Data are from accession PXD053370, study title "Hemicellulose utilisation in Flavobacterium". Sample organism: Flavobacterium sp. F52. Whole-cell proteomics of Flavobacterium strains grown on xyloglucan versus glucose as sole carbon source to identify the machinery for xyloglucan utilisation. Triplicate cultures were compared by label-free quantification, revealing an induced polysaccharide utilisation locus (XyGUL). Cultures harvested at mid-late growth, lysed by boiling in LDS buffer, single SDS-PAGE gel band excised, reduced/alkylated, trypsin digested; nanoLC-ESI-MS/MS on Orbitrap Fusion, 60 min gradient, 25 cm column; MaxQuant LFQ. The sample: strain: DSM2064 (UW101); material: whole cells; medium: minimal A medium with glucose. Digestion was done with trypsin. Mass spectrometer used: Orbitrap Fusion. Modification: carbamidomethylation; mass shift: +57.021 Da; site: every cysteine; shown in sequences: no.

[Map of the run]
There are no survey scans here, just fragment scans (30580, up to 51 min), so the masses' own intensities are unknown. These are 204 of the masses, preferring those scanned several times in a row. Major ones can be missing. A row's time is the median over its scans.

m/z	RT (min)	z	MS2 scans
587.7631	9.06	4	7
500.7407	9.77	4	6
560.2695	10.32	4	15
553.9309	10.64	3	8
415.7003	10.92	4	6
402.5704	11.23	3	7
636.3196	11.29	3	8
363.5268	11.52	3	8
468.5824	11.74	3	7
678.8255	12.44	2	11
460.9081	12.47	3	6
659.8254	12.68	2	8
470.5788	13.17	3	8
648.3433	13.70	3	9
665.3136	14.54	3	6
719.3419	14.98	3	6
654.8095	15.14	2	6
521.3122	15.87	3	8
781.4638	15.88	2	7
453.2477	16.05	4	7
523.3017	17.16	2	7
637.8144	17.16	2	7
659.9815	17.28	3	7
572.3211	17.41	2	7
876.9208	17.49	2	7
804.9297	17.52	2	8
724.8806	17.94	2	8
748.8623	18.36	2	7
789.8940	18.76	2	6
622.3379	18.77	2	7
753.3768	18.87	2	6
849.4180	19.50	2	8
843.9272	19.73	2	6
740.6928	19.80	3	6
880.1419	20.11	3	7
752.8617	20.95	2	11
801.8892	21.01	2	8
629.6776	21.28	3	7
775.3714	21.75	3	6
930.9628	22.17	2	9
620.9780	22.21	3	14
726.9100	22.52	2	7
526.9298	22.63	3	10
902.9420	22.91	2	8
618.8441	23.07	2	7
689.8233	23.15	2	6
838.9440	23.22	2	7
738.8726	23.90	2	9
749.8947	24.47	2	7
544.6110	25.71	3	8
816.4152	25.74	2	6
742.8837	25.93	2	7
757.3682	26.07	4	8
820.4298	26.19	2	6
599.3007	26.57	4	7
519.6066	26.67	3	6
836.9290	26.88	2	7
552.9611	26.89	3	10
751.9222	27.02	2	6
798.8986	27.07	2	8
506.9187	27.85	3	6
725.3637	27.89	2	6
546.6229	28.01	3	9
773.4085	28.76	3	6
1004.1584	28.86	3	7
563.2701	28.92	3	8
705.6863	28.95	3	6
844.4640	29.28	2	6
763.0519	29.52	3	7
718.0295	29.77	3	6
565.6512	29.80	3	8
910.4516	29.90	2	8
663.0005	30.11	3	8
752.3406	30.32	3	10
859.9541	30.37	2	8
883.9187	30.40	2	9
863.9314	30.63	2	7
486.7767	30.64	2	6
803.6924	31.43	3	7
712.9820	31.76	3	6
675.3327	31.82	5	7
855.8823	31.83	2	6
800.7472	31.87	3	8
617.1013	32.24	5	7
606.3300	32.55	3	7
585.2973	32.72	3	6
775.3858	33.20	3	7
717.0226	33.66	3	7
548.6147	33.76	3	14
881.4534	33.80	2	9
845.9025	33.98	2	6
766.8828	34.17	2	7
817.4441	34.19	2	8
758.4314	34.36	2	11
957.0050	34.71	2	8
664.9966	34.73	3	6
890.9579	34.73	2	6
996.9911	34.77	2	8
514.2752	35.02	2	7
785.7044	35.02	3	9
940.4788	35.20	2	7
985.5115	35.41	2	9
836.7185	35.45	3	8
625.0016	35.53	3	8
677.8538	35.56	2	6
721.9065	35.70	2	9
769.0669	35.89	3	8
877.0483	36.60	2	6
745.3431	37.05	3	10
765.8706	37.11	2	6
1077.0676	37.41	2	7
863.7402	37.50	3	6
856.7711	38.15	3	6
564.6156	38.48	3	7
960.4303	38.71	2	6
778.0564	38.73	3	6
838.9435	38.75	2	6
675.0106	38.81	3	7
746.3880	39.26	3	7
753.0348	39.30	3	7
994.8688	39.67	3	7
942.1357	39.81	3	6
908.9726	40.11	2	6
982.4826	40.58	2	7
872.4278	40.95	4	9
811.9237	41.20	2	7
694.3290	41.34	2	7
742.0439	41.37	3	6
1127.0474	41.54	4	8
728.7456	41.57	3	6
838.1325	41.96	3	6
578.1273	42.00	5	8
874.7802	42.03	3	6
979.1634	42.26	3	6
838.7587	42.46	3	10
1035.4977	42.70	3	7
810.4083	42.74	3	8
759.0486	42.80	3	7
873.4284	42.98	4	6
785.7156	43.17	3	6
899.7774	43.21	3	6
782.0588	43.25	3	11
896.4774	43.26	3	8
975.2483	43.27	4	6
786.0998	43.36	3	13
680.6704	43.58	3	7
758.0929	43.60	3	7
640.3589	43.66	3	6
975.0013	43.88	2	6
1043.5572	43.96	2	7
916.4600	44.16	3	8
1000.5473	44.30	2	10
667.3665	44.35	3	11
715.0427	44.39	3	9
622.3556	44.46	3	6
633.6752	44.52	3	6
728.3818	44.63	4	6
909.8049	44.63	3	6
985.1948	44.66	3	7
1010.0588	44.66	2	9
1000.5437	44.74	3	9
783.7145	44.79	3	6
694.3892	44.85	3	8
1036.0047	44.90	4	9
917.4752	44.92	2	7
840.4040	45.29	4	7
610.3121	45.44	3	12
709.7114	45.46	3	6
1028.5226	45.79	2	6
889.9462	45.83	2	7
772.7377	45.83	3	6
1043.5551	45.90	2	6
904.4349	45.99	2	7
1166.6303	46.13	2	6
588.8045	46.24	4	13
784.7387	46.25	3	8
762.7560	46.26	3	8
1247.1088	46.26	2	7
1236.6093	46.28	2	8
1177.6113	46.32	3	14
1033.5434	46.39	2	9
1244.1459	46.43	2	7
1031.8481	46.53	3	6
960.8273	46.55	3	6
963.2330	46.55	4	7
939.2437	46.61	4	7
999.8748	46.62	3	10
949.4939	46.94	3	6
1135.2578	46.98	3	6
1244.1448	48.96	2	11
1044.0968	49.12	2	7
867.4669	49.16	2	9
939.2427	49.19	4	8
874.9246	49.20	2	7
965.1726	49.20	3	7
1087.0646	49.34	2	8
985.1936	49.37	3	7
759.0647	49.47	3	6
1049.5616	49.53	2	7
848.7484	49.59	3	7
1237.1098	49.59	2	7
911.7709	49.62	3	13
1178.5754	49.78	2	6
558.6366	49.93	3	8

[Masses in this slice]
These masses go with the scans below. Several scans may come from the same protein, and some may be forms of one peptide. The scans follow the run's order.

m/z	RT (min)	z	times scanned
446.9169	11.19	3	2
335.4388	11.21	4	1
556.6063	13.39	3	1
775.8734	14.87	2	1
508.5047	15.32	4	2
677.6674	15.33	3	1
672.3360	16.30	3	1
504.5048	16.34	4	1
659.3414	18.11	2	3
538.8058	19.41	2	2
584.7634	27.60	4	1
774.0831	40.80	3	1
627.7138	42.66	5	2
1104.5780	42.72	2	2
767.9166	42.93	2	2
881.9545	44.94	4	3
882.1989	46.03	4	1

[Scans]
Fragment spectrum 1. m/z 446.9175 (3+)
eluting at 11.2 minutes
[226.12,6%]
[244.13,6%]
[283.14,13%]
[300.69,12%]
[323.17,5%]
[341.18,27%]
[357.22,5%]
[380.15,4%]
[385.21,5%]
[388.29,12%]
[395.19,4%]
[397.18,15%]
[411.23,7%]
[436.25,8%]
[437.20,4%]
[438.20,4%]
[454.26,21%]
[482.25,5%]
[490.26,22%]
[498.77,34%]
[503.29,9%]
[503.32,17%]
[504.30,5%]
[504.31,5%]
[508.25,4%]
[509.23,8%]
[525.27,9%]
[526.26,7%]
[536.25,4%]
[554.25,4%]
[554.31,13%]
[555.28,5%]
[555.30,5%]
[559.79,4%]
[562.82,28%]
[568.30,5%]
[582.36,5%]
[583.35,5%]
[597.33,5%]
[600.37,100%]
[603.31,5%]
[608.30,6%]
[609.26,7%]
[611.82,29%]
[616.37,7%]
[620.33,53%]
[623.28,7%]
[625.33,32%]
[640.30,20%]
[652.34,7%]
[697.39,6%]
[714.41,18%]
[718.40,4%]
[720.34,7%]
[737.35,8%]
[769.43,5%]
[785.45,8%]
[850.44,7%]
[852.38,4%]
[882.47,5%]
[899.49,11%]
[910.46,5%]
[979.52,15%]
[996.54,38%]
Possible identities: {"VDKPNANPDKIK": "99%"}
Peaks accounted for:
- 388.29: y3+
- 503.32: y4+
- 600.37: y5+
- 300.69: y5++
- 714.41: y6+
- 785.45: y7+
- 899.49: y8+
- 996.54: y9+
- 498.77: y9++
- 562.82: y10++
- 620.33: y11++
- 625.33: b6+
- 582.36: y5-H2O+
- 697.39: y6-NH3+
- 882.47: y8-NH3+
- 979.52: y9-NH3+
- 490.26: y9-NH3++
- 554.31: y10-NH3++
- 611.82: y11-NH3++
- 608.30: b6-NH3+
- 597.33: a6+
- 244.13: internal DK
- 283.14: internal PNA
- 341.18: internal DKP
- 397.18: internal PNAN
- 411.23: internal KPNA
- 454.26: internal PDKI
- 609.26: internal PNANPD

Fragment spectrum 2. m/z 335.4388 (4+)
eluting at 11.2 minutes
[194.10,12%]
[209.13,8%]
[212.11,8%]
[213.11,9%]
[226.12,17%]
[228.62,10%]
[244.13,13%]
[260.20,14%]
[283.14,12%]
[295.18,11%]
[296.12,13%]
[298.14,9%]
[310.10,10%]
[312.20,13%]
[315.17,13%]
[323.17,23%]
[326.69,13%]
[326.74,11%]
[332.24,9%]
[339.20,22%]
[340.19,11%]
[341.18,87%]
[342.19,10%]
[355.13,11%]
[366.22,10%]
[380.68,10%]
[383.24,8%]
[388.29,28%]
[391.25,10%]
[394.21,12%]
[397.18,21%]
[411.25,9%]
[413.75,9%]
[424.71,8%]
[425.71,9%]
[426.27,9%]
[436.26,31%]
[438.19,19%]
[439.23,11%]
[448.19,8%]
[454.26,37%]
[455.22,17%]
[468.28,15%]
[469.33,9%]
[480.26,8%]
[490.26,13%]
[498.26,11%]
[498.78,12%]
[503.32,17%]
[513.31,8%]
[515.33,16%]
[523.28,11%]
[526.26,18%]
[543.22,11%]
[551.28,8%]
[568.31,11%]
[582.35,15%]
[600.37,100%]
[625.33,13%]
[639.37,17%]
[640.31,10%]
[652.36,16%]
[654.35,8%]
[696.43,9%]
Same neutral mass as scan 1, in a different charge state and at about the same time. The peaks in common include scan 1's b6+, y3+, y4+, y5+ and y9++.
Possible identities: {"VDKPNANPDKIK": "99%"}
Peaks accounted for:
- 260.20: y2+
- 388.29: y3+
- 503.32: y4+
- 600.37: y5+
- 498.78: y9++
- 625.33: b6+
- 582.35: y5-H2O+
- 490.26: y9-NH3++
- 283.14: internal PNA
- 341.18: internal DKP
- 454.26: internal PDKI
- 455.22: internal DKPN

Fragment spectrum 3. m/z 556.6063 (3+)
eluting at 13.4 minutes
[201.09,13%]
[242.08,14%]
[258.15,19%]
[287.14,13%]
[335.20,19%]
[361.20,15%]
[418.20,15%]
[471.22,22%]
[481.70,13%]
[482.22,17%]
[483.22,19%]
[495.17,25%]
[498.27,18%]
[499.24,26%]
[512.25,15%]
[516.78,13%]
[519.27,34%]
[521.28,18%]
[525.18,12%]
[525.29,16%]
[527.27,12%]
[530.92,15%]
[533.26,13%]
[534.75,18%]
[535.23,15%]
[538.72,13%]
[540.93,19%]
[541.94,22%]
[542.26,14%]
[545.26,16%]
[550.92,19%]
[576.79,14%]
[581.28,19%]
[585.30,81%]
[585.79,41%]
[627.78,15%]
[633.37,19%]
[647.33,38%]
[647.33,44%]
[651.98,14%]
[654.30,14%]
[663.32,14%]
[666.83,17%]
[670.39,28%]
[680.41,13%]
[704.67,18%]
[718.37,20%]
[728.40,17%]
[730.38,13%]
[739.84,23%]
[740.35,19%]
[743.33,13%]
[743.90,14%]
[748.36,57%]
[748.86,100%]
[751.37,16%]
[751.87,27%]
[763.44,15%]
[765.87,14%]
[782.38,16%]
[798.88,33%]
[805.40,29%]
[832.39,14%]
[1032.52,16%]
Possible identities: {"ATYYHGGLSAQEKDK": "99%"}
Peaks accounted for:
- 519.27: y4+
- 647.33: y5+
- 718.37: y6+
- 805.40: y7+
- 1032.52: y10+
- 516.78: y10++
- 585.30: y11++
- 666.83: y12++
- 748.36: y13++
- 499.24: y13+++
- 798.88: y14++
- 576.79: y11-NH3++
- 739.84: y13-NH3++
- 550.92: p-NH3+++
- 287.14: internal SAQ
- 748.86: y13++ M+1

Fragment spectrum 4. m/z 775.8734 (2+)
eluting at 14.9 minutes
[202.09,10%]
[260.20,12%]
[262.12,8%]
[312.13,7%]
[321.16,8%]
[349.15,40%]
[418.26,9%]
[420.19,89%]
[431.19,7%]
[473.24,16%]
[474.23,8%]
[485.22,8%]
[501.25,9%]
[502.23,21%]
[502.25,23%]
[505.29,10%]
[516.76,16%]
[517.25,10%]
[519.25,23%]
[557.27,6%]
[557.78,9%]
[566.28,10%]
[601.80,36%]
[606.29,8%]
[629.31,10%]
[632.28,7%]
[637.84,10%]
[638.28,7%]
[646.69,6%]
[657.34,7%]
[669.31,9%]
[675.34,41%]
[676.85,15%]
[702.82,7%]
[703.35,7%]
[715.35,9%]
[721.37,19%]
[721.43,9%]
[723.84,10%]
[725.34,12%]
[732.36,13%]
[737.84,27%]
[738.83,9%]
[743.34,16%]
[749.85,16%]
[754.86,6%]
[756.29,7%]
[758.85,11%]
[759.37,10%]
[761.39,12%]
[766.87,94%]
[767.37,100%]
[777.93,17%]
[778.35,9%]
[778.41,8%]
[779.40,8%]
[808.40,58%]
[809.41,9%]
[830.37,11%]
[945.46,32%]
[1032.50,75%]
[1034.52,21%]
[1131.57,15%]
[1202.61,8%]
Possible identities: {"SNFAVSHSSESGTIK": "99%"}
Peaks accounted for:
- 260.20: y2+
- 418.26: y4+
- 505.29: y5+
- 721.37: y7+
- 808.40: y8+
- 945.46: y9+
- 473.24: y9++
- 1032.50: y10+
- 1131.57: y11+
- 566.28: y11++
- 1202.61: y12+
- 601.80: y12++
- 675.34: y13++
- 732.36: y14++
- 349.15: b3+
- 420.19: b4+
- 519.25: b5+
- 606.29: b6+
- 743.34: b7+
- 830.37: b8+
- 702.82: b14++
- 703.35: y7-H2O+
- 557.27: y11-H2O++
- 557.78: y11-NH3++
- 723.84: y14-NH3++
- 501.25: b5-H2O+
- 502.23: b5-NH3+
- 725.34: b7-H2O+
- 321.16: a3+
- 715.35: a7+
- 766.87: p-H2O++
- 262.12: internal NF
- 312.13: internal SHS
- 767.37: p-H2O++ M+1

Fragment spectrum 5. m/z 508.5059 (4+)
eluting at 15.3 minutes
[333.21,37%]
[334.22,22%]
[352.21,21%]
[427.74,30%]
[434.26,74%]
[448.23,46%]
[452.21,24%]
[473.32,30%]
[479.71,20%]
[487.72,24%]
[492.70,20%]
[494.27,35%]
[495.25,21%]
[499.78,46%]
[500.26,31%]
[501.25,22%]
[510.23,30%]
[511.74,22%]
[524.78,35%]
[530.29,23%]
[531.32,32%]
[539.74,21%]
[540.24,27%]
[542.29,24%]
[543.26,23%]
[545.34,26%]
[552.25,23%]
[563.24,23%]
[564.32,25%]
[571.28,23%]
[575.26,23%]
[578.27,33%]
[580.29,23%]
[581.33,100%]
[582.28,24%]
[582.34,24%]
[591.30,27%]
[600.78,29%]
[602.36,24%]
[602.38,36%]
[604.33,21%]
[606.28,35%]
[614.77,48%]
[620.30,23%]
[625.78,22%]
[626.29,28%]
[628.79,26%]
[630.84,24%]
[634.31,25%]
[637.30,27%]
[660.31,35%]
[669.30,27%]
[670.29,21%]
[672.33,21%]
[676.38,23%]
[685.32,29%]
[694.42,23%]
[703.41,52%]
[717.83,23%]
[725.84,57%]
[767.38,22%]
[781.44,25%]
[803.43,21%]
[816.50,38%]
Possible identities: {"M[+15.9949]LHNESQKHESIFTSVK": "90%"}
Peaks accounted for:
- 333.21: y3+
- 434.26: y4+
- 581.33: y5+
- 694.42: y6+
- 781.44: y7+
- 625.78: b10++
- 669.30: b11++
- 725.84: b12++
- 552.25: b9-H2O++

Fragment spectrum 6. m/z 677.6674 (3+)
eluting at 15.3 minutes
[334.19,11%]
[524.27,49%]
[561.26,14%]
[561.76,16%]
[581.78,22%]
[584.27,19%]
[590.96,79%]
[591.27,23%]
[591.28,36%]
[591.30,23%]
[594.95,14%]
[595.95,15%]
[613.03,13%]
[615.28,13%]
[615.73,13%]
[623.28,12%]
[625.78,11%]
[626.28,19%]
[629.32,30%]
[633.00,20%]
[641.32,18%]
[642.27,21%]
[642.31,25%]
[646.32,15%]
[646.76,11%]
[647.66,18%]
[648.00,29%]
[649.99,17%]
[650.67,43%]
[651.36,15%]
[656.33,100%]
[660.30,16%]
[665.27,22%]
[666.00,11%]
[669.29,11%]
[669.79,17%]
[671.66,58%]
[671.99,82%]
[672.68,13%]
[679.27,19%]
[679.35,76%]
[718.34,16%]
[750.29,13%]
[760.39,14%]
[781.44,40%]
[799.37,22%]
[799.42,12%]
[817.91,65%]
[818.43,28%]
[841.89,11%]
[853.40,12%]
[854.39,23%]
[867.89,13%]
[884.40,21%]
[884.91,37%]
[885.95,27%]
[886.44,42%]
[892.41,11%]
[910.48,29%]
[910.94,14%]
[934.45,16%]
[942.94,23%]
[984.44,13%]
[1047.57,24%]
The same neutral mass as scan 5, in a different charge state and at about the same time. The peaks in common include scan 5's b10++, b11++ and y7+.
Possible identities: {"M[+15.9949]LHNESQKHESIFTSVK": "99%"}
Peaks accounted for:
- 781.44: y7+
- 910.48: y8+
- 524.27: y9++
- 760.39: y13++
- 885.95: y15++
- 590.96: y15+++
- 984.44: b8+
- 561.26: b9++
- 625.78: b10++
- 669.29: b11++
- 799.37: b13++
- 942.94: b16++
- 334.19: b3-CH4SO+
- 660.30: b11-H2O++
- 884.40: b15-H2O++
- 884.91: b15-NH3++
- 934.45: b16-NH3++
- 656.33: p-CH4SO+++
- 671.66: p-H2O+++
- 671.99: p-NH3+++
- 561.76: b9++ M+1
- 669.79: b11++ M+1

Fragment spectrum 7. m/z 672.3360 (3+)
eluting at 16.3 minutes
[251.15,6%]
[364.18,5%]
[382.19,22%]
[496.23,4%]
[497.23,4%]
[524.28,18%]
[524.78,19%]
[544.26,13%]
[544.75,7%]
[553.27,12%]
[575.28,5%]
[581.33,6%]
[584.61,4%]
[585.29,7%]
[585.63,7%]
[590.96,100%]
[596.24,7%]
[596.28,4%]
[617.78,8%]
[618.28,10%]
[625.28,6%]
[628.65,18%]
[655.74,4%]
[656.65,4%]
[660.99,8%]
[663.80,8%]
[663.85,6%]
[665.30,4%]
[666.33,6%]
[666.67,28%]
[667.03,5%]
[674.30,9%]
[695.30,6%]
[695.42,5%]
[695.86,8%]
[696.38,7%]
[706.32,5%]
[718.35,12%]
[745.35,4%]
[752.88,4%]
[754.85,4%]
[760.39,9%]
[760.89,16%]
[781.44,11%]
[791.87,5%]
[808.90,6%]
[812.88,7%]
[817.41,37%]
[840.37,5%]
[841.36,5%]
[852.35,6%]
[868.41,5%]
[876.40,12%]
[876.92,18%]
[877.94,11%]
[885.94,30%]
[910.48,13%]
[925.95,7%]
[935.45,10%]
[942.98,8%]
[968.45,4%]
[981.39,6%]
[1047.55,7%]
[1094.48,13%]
Relative to scan 6, this peptide measures about 15.99 Da lighter. The peaks in common include scan 6's y7+, y8+, y9++, y13++, y15++ and y15+++. Shifted by that mass, divided by the ion's charge: scan 6's b8+ to 968.45, b9++ to 553.27, b10++ to 617.78.
Possible identities: {"MLHNESQKHESIFTSVK": "99%"}
Peaks accounted for:
- 581.33: y5+
- 781.44: y7+
- 910.48: y8+
- 1047.55: y9+
- 524.28: y9++
- 695.86: y12++
- 760.39: y13++
- 817.41: y14++
- 885.94: y15++
- 590.96: y15+++
- 628.65: y16+++
- 382.19: b3+
- 496.23: b4+
- 625.28: b5+
- 840.37: b7+
- 968.45: b8+
- 553.27: b9++
- 617.78: b10++
- 808.90: y14-NH3++
- 364.18: b3-H2O+
- 544.26: b9-H2O++
- 544.75: b9-NH3++
- 876.40: b15-H2O++
- 876.92: b15-NH3++
- 925.95: b16-H2O++
- 666.33: p-H2O+++
- 666.67: p-NH3+++
- 524.78: y9++ M+1
- 618.28: b10++ M+1
- 760.89: y13++ M+1

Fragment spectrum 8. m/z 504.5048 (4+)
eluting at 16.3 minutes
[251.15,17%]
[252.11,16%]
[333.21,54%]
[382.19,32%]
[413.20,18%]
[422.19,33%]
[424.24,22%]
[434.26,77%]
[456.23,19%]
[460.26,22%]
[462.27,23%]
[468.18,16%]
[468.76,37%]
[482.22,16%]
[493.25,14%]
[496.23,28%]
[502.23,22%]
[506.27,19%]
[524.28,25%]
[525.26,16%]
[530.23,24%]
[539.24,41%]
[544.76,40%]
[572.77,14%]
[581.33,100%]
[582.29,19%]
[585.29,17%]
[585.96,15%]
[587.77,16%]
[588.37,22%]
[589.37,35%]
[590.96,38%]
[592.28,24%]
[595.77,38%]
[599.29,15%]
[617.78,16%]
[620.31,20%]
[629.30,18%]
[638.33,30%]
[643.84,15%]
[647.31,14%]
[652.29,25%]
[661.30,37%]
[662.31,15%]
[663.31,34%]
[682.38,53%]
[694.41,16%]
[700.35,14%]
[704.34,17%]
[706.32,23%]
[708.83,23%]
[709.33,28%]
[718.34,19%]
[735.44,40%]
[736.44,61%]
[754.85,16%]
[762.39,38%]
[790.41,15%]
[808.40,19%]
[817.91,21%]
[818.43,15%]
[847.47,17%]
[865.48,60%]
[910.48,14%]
Same neutral mass as scan 7, at another charge and at about the same time. The peaks in common include scan 7's b3+, b4+, b10++, y5+, y8+, y9++ and y15+++.
Possible identities: {"MLHNESQKHESIFTSVK": "99%"}
Peaks accounted for:
- 333.21: y3+
- 434.26: y4+
- 581.33: y5+
- 694.41: y6+
- 910.48: y8+
- 524.28: y9++
- 590.96: y15+++
- 382.19: b3+
- 496.23: b4+
- 617.78: b10++
- 661.30: b11++
- 643.84: y11-NH3++
- 808.40: y14-H2O++
- 544.76: b9-NH3++
- 652.29: b11-H2O++
- 708.83: b12-H2O++
- 709.33: b12-NH3++
- 468.18: internal HNES

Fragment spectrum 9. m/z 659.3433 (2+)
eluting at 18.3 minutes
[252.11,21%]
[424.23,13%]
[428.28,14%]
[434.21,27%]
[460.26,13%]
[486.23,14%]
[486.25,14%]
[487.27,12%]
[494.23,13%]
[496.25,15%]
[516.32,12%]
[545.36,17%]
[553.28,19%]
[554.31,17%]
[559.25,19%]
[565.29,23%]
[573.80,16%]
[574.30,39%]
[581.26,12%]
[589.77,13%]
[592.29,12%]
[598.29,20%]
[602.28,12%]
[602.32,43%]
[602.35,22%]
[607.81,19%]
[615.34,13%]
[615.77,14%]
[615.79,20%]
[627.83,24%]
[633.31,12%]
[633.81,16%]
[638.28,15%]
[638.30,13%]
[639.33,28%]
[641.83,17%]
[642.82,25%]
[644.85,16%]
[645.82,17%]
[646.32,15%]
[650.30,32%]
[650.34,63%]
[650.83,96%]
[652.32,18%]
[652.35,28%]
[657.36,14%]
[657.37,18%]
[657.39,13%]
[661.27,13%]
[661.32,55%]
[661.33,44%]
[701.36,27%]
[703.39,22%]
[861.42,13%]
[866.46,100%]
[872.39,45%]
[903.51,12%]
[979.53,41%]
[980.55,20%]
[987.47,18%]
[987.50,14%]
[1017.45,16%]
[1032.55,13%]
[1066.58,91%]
Possible identities: {"NHSLYTSSPLAK": "99%"}
Peaks accounted for:
- 428.28: y4+
- 602.35: y6+
- 703.39: y7+
- 866.46: y8+
- 979.53: y9+
- 1066.58: y10+
- 602.32: y11++
- 252.11: b2+
- 494.23: b9++
- 434.21: b4-H2O+
- 872.39: b8-H2O+
- 650.34: p-H2O++
- 650.83: p-NH3++

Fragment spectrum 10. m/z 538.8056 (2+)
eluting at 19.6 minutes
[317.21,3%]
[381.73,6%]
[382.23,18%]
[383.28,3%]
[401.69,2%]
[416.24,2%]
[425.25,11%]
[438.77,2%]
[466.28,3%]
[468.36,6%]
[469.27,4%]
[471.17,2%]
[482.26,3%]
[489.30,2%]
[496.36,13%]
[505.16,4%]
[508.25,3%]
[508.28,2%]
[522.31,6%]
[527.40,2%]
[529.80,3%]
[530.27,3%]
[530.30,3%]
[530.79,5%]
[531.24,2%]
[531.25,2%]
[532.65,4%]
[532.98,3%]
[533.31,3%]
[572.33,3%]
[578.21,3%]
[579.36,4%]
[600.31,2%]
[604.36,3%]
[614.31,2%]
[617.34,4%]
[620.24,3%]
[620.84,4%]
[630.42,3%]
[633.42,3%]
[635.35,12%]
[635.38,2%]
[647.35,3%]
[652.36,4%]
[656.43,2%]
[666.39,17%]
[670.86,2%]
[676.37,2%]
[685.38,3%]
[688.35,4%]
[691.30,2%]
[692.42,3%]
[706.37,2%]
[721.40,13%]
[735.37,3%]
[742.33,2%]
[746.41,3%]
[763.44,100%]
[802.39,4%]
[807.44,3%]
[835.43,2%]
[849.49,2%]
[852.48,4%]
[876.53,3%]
Possible identities: {"EAIPSIYRK": "99%"}
Peaks accounted for:
- 466.28: y3+
- 579.36: y4+
- 666.39: y5+
- 763.44: y6+
- 382.23: y6++
- 876.53: y7+
- 438.77: y7++
- 746.41: y6-NH3+
- 529.80: p-H2O++
- 617.34: internal PSIYR

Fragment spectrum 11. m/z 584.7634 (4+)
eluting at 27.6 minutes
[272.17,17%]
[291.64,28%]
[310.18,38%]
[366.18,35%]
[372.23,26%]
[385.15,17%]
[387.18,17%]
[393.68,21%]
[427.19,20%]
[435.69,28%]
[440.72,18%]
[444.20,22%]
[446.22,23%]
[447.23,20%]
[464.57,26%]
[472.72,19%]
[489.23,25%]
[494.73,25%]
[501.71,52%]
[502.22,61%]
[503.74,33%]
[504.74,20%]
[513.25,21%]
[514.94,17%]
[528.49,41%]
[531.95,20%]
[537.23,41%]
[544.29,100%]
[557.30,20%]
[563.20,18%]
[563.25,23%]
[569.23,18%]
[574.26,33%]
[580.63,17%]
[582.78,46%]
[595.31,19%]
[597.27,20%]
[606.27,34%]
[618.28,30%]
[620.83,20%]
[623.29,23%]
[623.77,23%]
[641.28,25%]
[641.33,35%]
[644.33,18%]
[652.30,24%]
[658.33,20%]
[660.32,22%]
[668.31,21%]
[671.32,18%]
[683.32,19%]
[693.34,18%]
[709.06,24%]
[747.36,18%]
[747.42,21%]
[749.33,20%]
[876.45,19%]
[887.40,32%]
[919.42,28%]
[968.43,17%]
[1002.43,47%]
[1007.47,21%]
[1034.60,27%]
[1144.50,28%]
Possible identities: {"DLHFKDYSWAADGGDNPHYK": "99%"}
Peaks accounted for:
- 310.18: y2+
- 447.23: y3+
- 544.29: y4+
- 658.33: y5+
- 387.18: y6++
- 887.40: y8+
- 444.20: y8++
- 1002.43: y9+
- 501.71: y9++
- 537.23: y10++
- 1144.50: y11+
- 366.18: b3+
- 513.25: b4+
- 641.33: b5+
- 919.42: b7+
- 435.69: y8-NH3++
- 494.73: b8-H2O++
- 623.29: b10-H2O++
- 623.77: b10-NH3++
- 502.22: y9++ M+1

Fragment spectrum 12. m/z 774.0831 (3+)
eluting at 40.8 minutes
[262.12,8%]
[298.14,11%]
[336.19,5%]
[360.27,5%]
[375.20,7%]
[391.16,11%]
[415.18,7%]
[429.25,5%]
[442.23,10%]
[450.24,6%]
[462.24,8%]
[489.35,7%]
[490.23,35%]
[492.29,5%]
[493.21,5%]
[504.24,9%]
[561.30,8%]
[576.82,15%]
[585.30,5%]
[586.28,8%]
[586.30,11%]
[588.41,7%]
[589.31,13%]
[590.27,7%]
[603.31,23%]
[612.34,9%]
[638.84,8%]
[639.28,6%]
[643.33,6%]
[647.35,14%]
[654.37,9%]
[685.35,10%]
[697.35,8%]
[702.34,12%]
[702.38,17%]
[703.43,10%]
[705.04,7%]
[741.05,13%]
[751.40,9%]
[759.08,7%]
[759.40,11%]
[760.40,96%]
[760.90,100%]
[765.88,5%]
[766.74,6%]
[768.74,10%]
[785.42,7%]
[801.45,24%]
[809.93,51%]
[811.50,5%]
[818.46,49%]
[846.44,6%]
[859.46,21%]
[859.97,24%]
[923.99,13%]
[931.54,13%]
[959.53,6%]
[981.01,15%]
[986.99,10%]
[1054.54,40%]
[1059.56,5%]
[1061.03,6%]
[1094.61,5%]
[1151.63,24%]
Possible identities: none found

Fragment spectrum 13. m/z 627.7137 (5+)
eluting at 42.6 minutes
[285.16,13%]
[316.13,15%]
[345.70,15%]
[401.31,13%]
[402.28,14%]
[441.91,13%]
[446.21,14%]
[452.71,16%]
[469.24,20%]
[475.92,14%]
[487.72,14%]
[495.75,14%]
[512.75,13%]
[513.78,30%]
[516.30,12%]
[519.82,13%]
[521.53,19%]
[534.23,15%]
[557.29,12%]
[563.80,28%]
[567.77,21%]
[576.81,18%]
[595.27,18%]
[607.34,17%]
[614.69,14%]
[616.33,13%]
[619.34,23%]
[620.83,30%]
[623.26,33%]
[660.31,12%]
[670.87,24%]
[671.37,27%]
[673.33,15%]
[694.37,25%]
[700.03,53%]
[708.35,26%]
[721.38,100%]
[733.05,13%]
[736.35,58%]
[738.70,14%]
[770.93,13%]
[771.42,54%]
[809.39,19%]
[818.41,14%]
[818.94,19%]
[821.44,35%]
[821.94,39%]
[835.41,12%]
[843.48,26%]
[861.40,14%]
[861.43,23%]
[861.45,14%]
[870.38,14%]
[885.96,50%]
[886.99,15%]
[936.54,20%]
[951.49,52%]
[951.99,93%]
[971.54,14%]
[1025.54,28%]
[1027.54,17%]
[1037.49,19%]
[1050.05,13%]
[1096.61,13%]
Possible identities: {"TDKDYLVSDPVMETVTTLTHEELDKVR": "99%"}
Peaks accounted for:
- 402.28: y3+
- 1025.54: y8+
- 563.80: y9++
- 670.87: y11++
- 721.38: y12++
- 770.93: y13++
- 821.44: y14++
- 885.96: y15++
- 951.49: y16++
- 700.03: y18+++
- 623.26: b5+
- 736.35: b6+
- 835.41: b7+
- 1037.49: b9+
- 567.77: b10++
- 708.35: a6+
- 671.37: y11++ M+1
- 821.94: y14++ M+1
- 951.99: y16++ M+1

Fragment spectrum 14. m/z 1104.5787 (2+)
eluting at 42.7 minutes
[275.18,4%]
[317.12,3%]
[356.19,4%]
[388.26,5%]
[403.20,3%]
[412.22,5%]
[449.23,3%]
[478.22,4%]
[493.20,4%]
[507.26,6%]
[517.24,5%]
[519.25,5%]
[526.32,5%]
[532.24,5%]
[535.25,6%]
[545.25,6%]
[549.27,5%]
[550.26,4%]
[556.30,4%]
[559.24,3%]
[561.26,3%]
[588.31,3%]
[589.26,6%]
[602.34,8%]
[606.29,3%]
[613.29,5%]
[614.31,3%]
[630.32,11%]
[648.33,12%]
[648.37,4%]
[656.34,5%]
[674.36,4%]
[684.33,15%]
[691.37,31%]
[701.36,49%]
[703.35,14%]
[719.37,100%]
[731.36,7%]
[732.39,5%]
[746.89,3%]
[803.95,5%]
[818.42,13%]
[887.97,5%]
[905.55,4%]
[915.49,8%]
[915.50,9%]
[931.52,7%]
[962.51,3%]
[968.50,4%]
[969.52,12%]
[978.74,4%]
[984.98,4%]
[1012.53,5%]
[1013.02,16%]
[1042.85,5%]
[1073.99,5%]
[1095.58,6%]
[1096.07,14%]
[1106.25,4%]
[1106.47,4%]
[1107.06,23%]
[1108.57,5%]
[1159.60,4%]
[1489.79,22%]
Possible identities: {"LASYNGIPVSQFLSEDVLQK": "90%"}
Peaks accounted for:
- 388.26: y3+
- 602.34: y5+
- 818.42: y7+
- 931.52: y8+
- 1489.79: y13+
- 1012.53: y18++
- 549.27: b5+
- 606.29: b6+
- 719.37: b7+
- 915.49: b9+
- 532.24: b5-NH3+
- 589.26: b6-NH3+
- 701.36: b7-H2O+
- 1095.58: p-H2O++
- 1096.07: p-NH3++
- 412.22: internal PVSQ

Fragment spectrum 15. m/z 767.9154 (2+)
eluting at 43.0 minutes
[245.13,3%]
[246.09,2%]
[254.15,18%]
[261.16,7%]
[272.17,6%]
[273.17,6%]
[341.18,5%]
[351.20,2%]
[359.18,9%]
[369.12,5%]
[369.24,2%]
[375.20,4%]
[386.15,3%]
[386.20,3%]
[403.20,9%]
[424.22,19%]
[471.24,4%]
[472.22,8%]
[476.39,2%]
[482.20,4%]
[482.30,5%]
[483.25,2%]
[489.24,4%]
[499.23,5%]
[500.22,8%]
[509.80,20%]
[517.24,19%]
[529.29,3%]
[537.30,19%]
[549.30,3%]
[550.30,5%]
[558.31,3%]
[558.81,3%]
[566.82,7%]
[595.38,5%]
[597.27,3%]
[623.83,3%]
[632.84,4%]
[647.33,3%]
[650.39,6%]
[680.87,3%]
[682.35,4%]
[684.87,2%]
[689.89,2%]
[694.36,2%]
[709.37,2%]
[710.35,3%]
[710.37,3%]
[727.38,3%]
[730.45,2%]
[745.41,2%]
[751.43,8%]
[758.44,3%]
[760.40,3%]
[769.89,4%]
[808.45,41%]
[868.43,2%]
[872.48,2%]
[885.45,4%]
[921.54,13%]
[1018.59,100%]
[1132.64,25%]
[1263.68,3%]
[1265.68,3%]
Possible identities: {"ASIMNPLGTILYGGK": "99%"}
Peaks accounted for:
- 261.16: y3+
- 424.22: y4+
- 537.30: y5+
- 650.39: y6+
- 751.43: y7+
- 808.45: y8+
- 921.54: y9+
- 1018.59: y10+
- 509.80: y10++
- 1132.64: y11+
- 566.82: y11++
- 1263.68: y12+
- 272.17: b3+
- 403.20: b4+
- 517.24: b5+
- 727.38: b7+
- 885.45: b9+
- 558.31: y11-NH3++
- 623.83: y12-NH3++
- 254.15: b3-H2O+
- 499.23: b5-H2O+
- 500.22: b5-NH3+
- 597.27: b6-NH3+
- 709.37: b7-H2O+
- 710.35: b7-NH3+
- 868.43: b9-NH3+
- 375.20: a4+
- 245.13: internal IM
- 359.18: internal IMN
- 482.30: internal PLGTI
- 595.38: internal PLGTIL

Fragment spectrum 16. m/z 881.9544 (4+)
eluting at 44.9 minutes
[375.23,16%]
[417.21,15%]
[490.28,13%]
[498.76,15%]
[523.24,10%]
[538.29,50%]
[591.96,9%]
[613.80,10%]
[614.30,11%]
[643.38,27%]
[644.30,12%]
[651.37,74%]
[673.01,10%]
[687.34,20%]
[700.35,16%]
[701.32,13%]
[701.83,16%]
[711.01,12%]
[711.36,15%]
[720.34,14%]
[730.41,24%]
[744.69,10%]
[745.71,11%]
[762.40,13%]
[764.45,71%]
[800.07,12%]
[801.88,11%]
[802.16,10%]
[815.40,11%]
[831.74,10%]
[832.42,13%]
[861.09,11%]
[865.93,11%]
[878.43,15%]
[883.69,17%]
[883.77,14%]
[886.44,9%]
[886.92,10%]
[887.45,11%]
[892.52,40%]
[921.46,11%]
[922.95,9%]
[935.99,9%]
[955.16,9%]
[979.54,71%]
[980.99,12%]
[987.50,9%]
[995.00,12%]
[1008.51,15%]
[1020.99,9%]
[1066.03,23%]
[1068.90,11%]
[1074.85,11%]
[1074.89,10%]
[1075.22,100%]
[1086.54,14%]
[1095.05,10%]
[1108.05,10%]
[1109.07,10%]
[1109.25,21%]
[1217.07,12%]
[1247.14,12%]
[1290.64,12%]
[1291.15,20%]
Possible identities: {"NSTPYVGLISPPPHHDIYSIEDLSQLIYDLK": "90%"}
Peaks accounted for:
- 375.23: y3+
- 538.29: y4+
- 651.37: y5+
- 764.45: y6+
- 892.52: y7+
- 979.54: y8+
- 490.28: y8++
- 1247.14: y21++
- 1290.64: y22++
- 955.16: y25+++
- 1074.89: y28+++
- 832.42: b8+
- 995.00: b18++
- 1095.05: b20++
- 1217.07: b22++
- 878.43: b24+++
- 644.30: b6-H2O+
- 701.32: b7-H2O+
- 815.40: b8-NH3+
- 1086.54: b20-NH3++
- 417.21: internal PYVG
- 643.38: internal PYVGLI
- 1291.15: y22++ M+1

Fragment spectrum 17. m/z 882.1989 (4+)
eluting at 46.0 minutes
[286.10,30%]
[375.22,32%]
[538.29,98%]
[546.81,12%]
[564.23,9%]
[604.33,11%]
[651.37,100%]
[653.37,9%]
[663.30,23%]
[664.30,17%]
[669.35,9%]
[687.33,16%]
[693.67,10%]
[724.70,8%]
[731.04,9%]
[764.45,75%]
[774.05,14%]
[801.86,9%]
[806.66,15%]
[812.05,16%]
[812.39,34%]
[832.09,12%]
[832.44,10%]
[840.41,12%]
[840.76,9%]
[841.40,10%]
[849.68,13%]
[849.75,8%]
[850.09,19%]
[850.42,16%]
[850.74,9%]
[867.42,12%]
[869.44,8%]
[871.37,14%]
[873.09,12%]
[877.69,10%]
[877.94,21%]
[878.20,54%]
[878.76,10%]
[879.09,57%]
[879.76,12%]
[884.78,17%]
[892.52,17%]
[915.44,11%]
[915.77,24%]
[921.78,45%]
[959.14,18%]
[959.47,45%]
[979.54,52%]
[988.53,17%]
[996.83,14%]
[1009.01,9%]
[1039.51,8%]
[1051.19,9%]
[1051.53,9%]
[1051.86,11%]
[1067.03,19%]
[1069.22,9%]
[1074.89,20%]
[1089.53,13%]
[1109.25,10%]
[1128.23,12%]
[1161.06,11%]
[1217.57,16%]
Against scan 16, this peptide measures about 0.98 Da heavier. Recurring here: scan 16's y3+, y4+, y5+, y6+, y7+, y8+ and y28+++. Shifted by that mass, divided by the ion's charge: that scan's b22++ to 1217.57, b24+++ to 878.76.
Possible identities: {"N[+0.9840]STPYVGLISPPPHHDIYSIEDLSQLIYDLK": "90%"}
Peaks accounted for:
- 375.22: y3+
- 538.29: y4+
- 651.37: y5+
- 764.45: y6+
- 892.52: y7+
- 979.54: y8+
- 546.81: y9++
- 604.33: y10++
- 1074.89: y28+++
- 564.23: b5+
- 663.30: b6+
- 1217.57: b22++
- 812.05: b22+++
- 849.75: b23+++
- 878.76: b24+++
- 959.14: b26+++
- 996.83: b27+++
- 1051.19: b28+++
- 1089.53: b29+++
- 286.10: b3-H2O+
- 877.69: p-H2O++++
- 877.94: p-NH3++++
- 812.39: b22+++ M+1
- 850.09: b23+++ M+1
- 878.20: p-NH3++++ M+1
- 959.47: b26+++ M+1

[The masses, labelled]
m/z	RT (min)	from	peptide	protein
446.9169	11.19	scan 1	VDKPNANPDKIK	-
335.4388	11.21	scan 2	VDKPNANPDKIK	-
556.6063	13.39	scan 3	ATYYHGGLSAQEKDK	-
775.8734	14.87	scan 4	SNFAVSHSSESGTIK	-
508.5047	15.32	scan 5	M[+15.9949]LHNESQKHESIFTSVK	-
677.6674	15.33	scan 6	M[+15.9949]LHNESQKHESIFTSVK	-
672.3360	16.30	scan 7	MLHNESQKHESIFTSVK	-
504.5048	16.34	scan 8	MLHNESQKHESIFTSVK	-
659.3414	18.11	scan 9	NHSLYTSSPLAK	Glutamate synthase (NADH) large subunit (A0ABY0LKX1)
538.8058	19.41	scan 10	EAIPSIYRK	Glutamate synthase (NADH) large subunit (A0ABY0LKX1)
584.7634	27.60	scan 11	DLHFKDYSWAADGGDNPHYK	-
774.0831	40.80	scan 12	unlabelled	-
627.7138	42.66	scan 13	TDKDYLVSDPVMETVTTLTHEELDKVR	-
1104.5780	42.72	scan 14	LASYNGIPVSQFLSEDVLQK	-
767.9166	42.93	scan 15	ASIMNPLGTILYGGK	-
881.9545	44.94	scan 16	NSTPYVGLISPPPHHDIYSIEDLSQLIYDLK	Glutamate synthase (NADH) large subunit (A0ABY0LKX1)
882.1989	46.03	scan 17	N[+0.9840]STPYVGLISPPPHHDIYSIEDLSQLIYDLK	Glutamate synthase (NADH) large subunit (A0ABY0LKX1)

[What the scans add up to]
- Scans 9, 10, 16 and 17: 3 peptides of Glutamate synthase (NADH) large subunit (SAMN02927916_1754, A0ABY0LKX1, Flavobacterium anhuiense). These scans cover residues 1004-1034, 1266-1274 and 1478-1489 of its 1529 residues.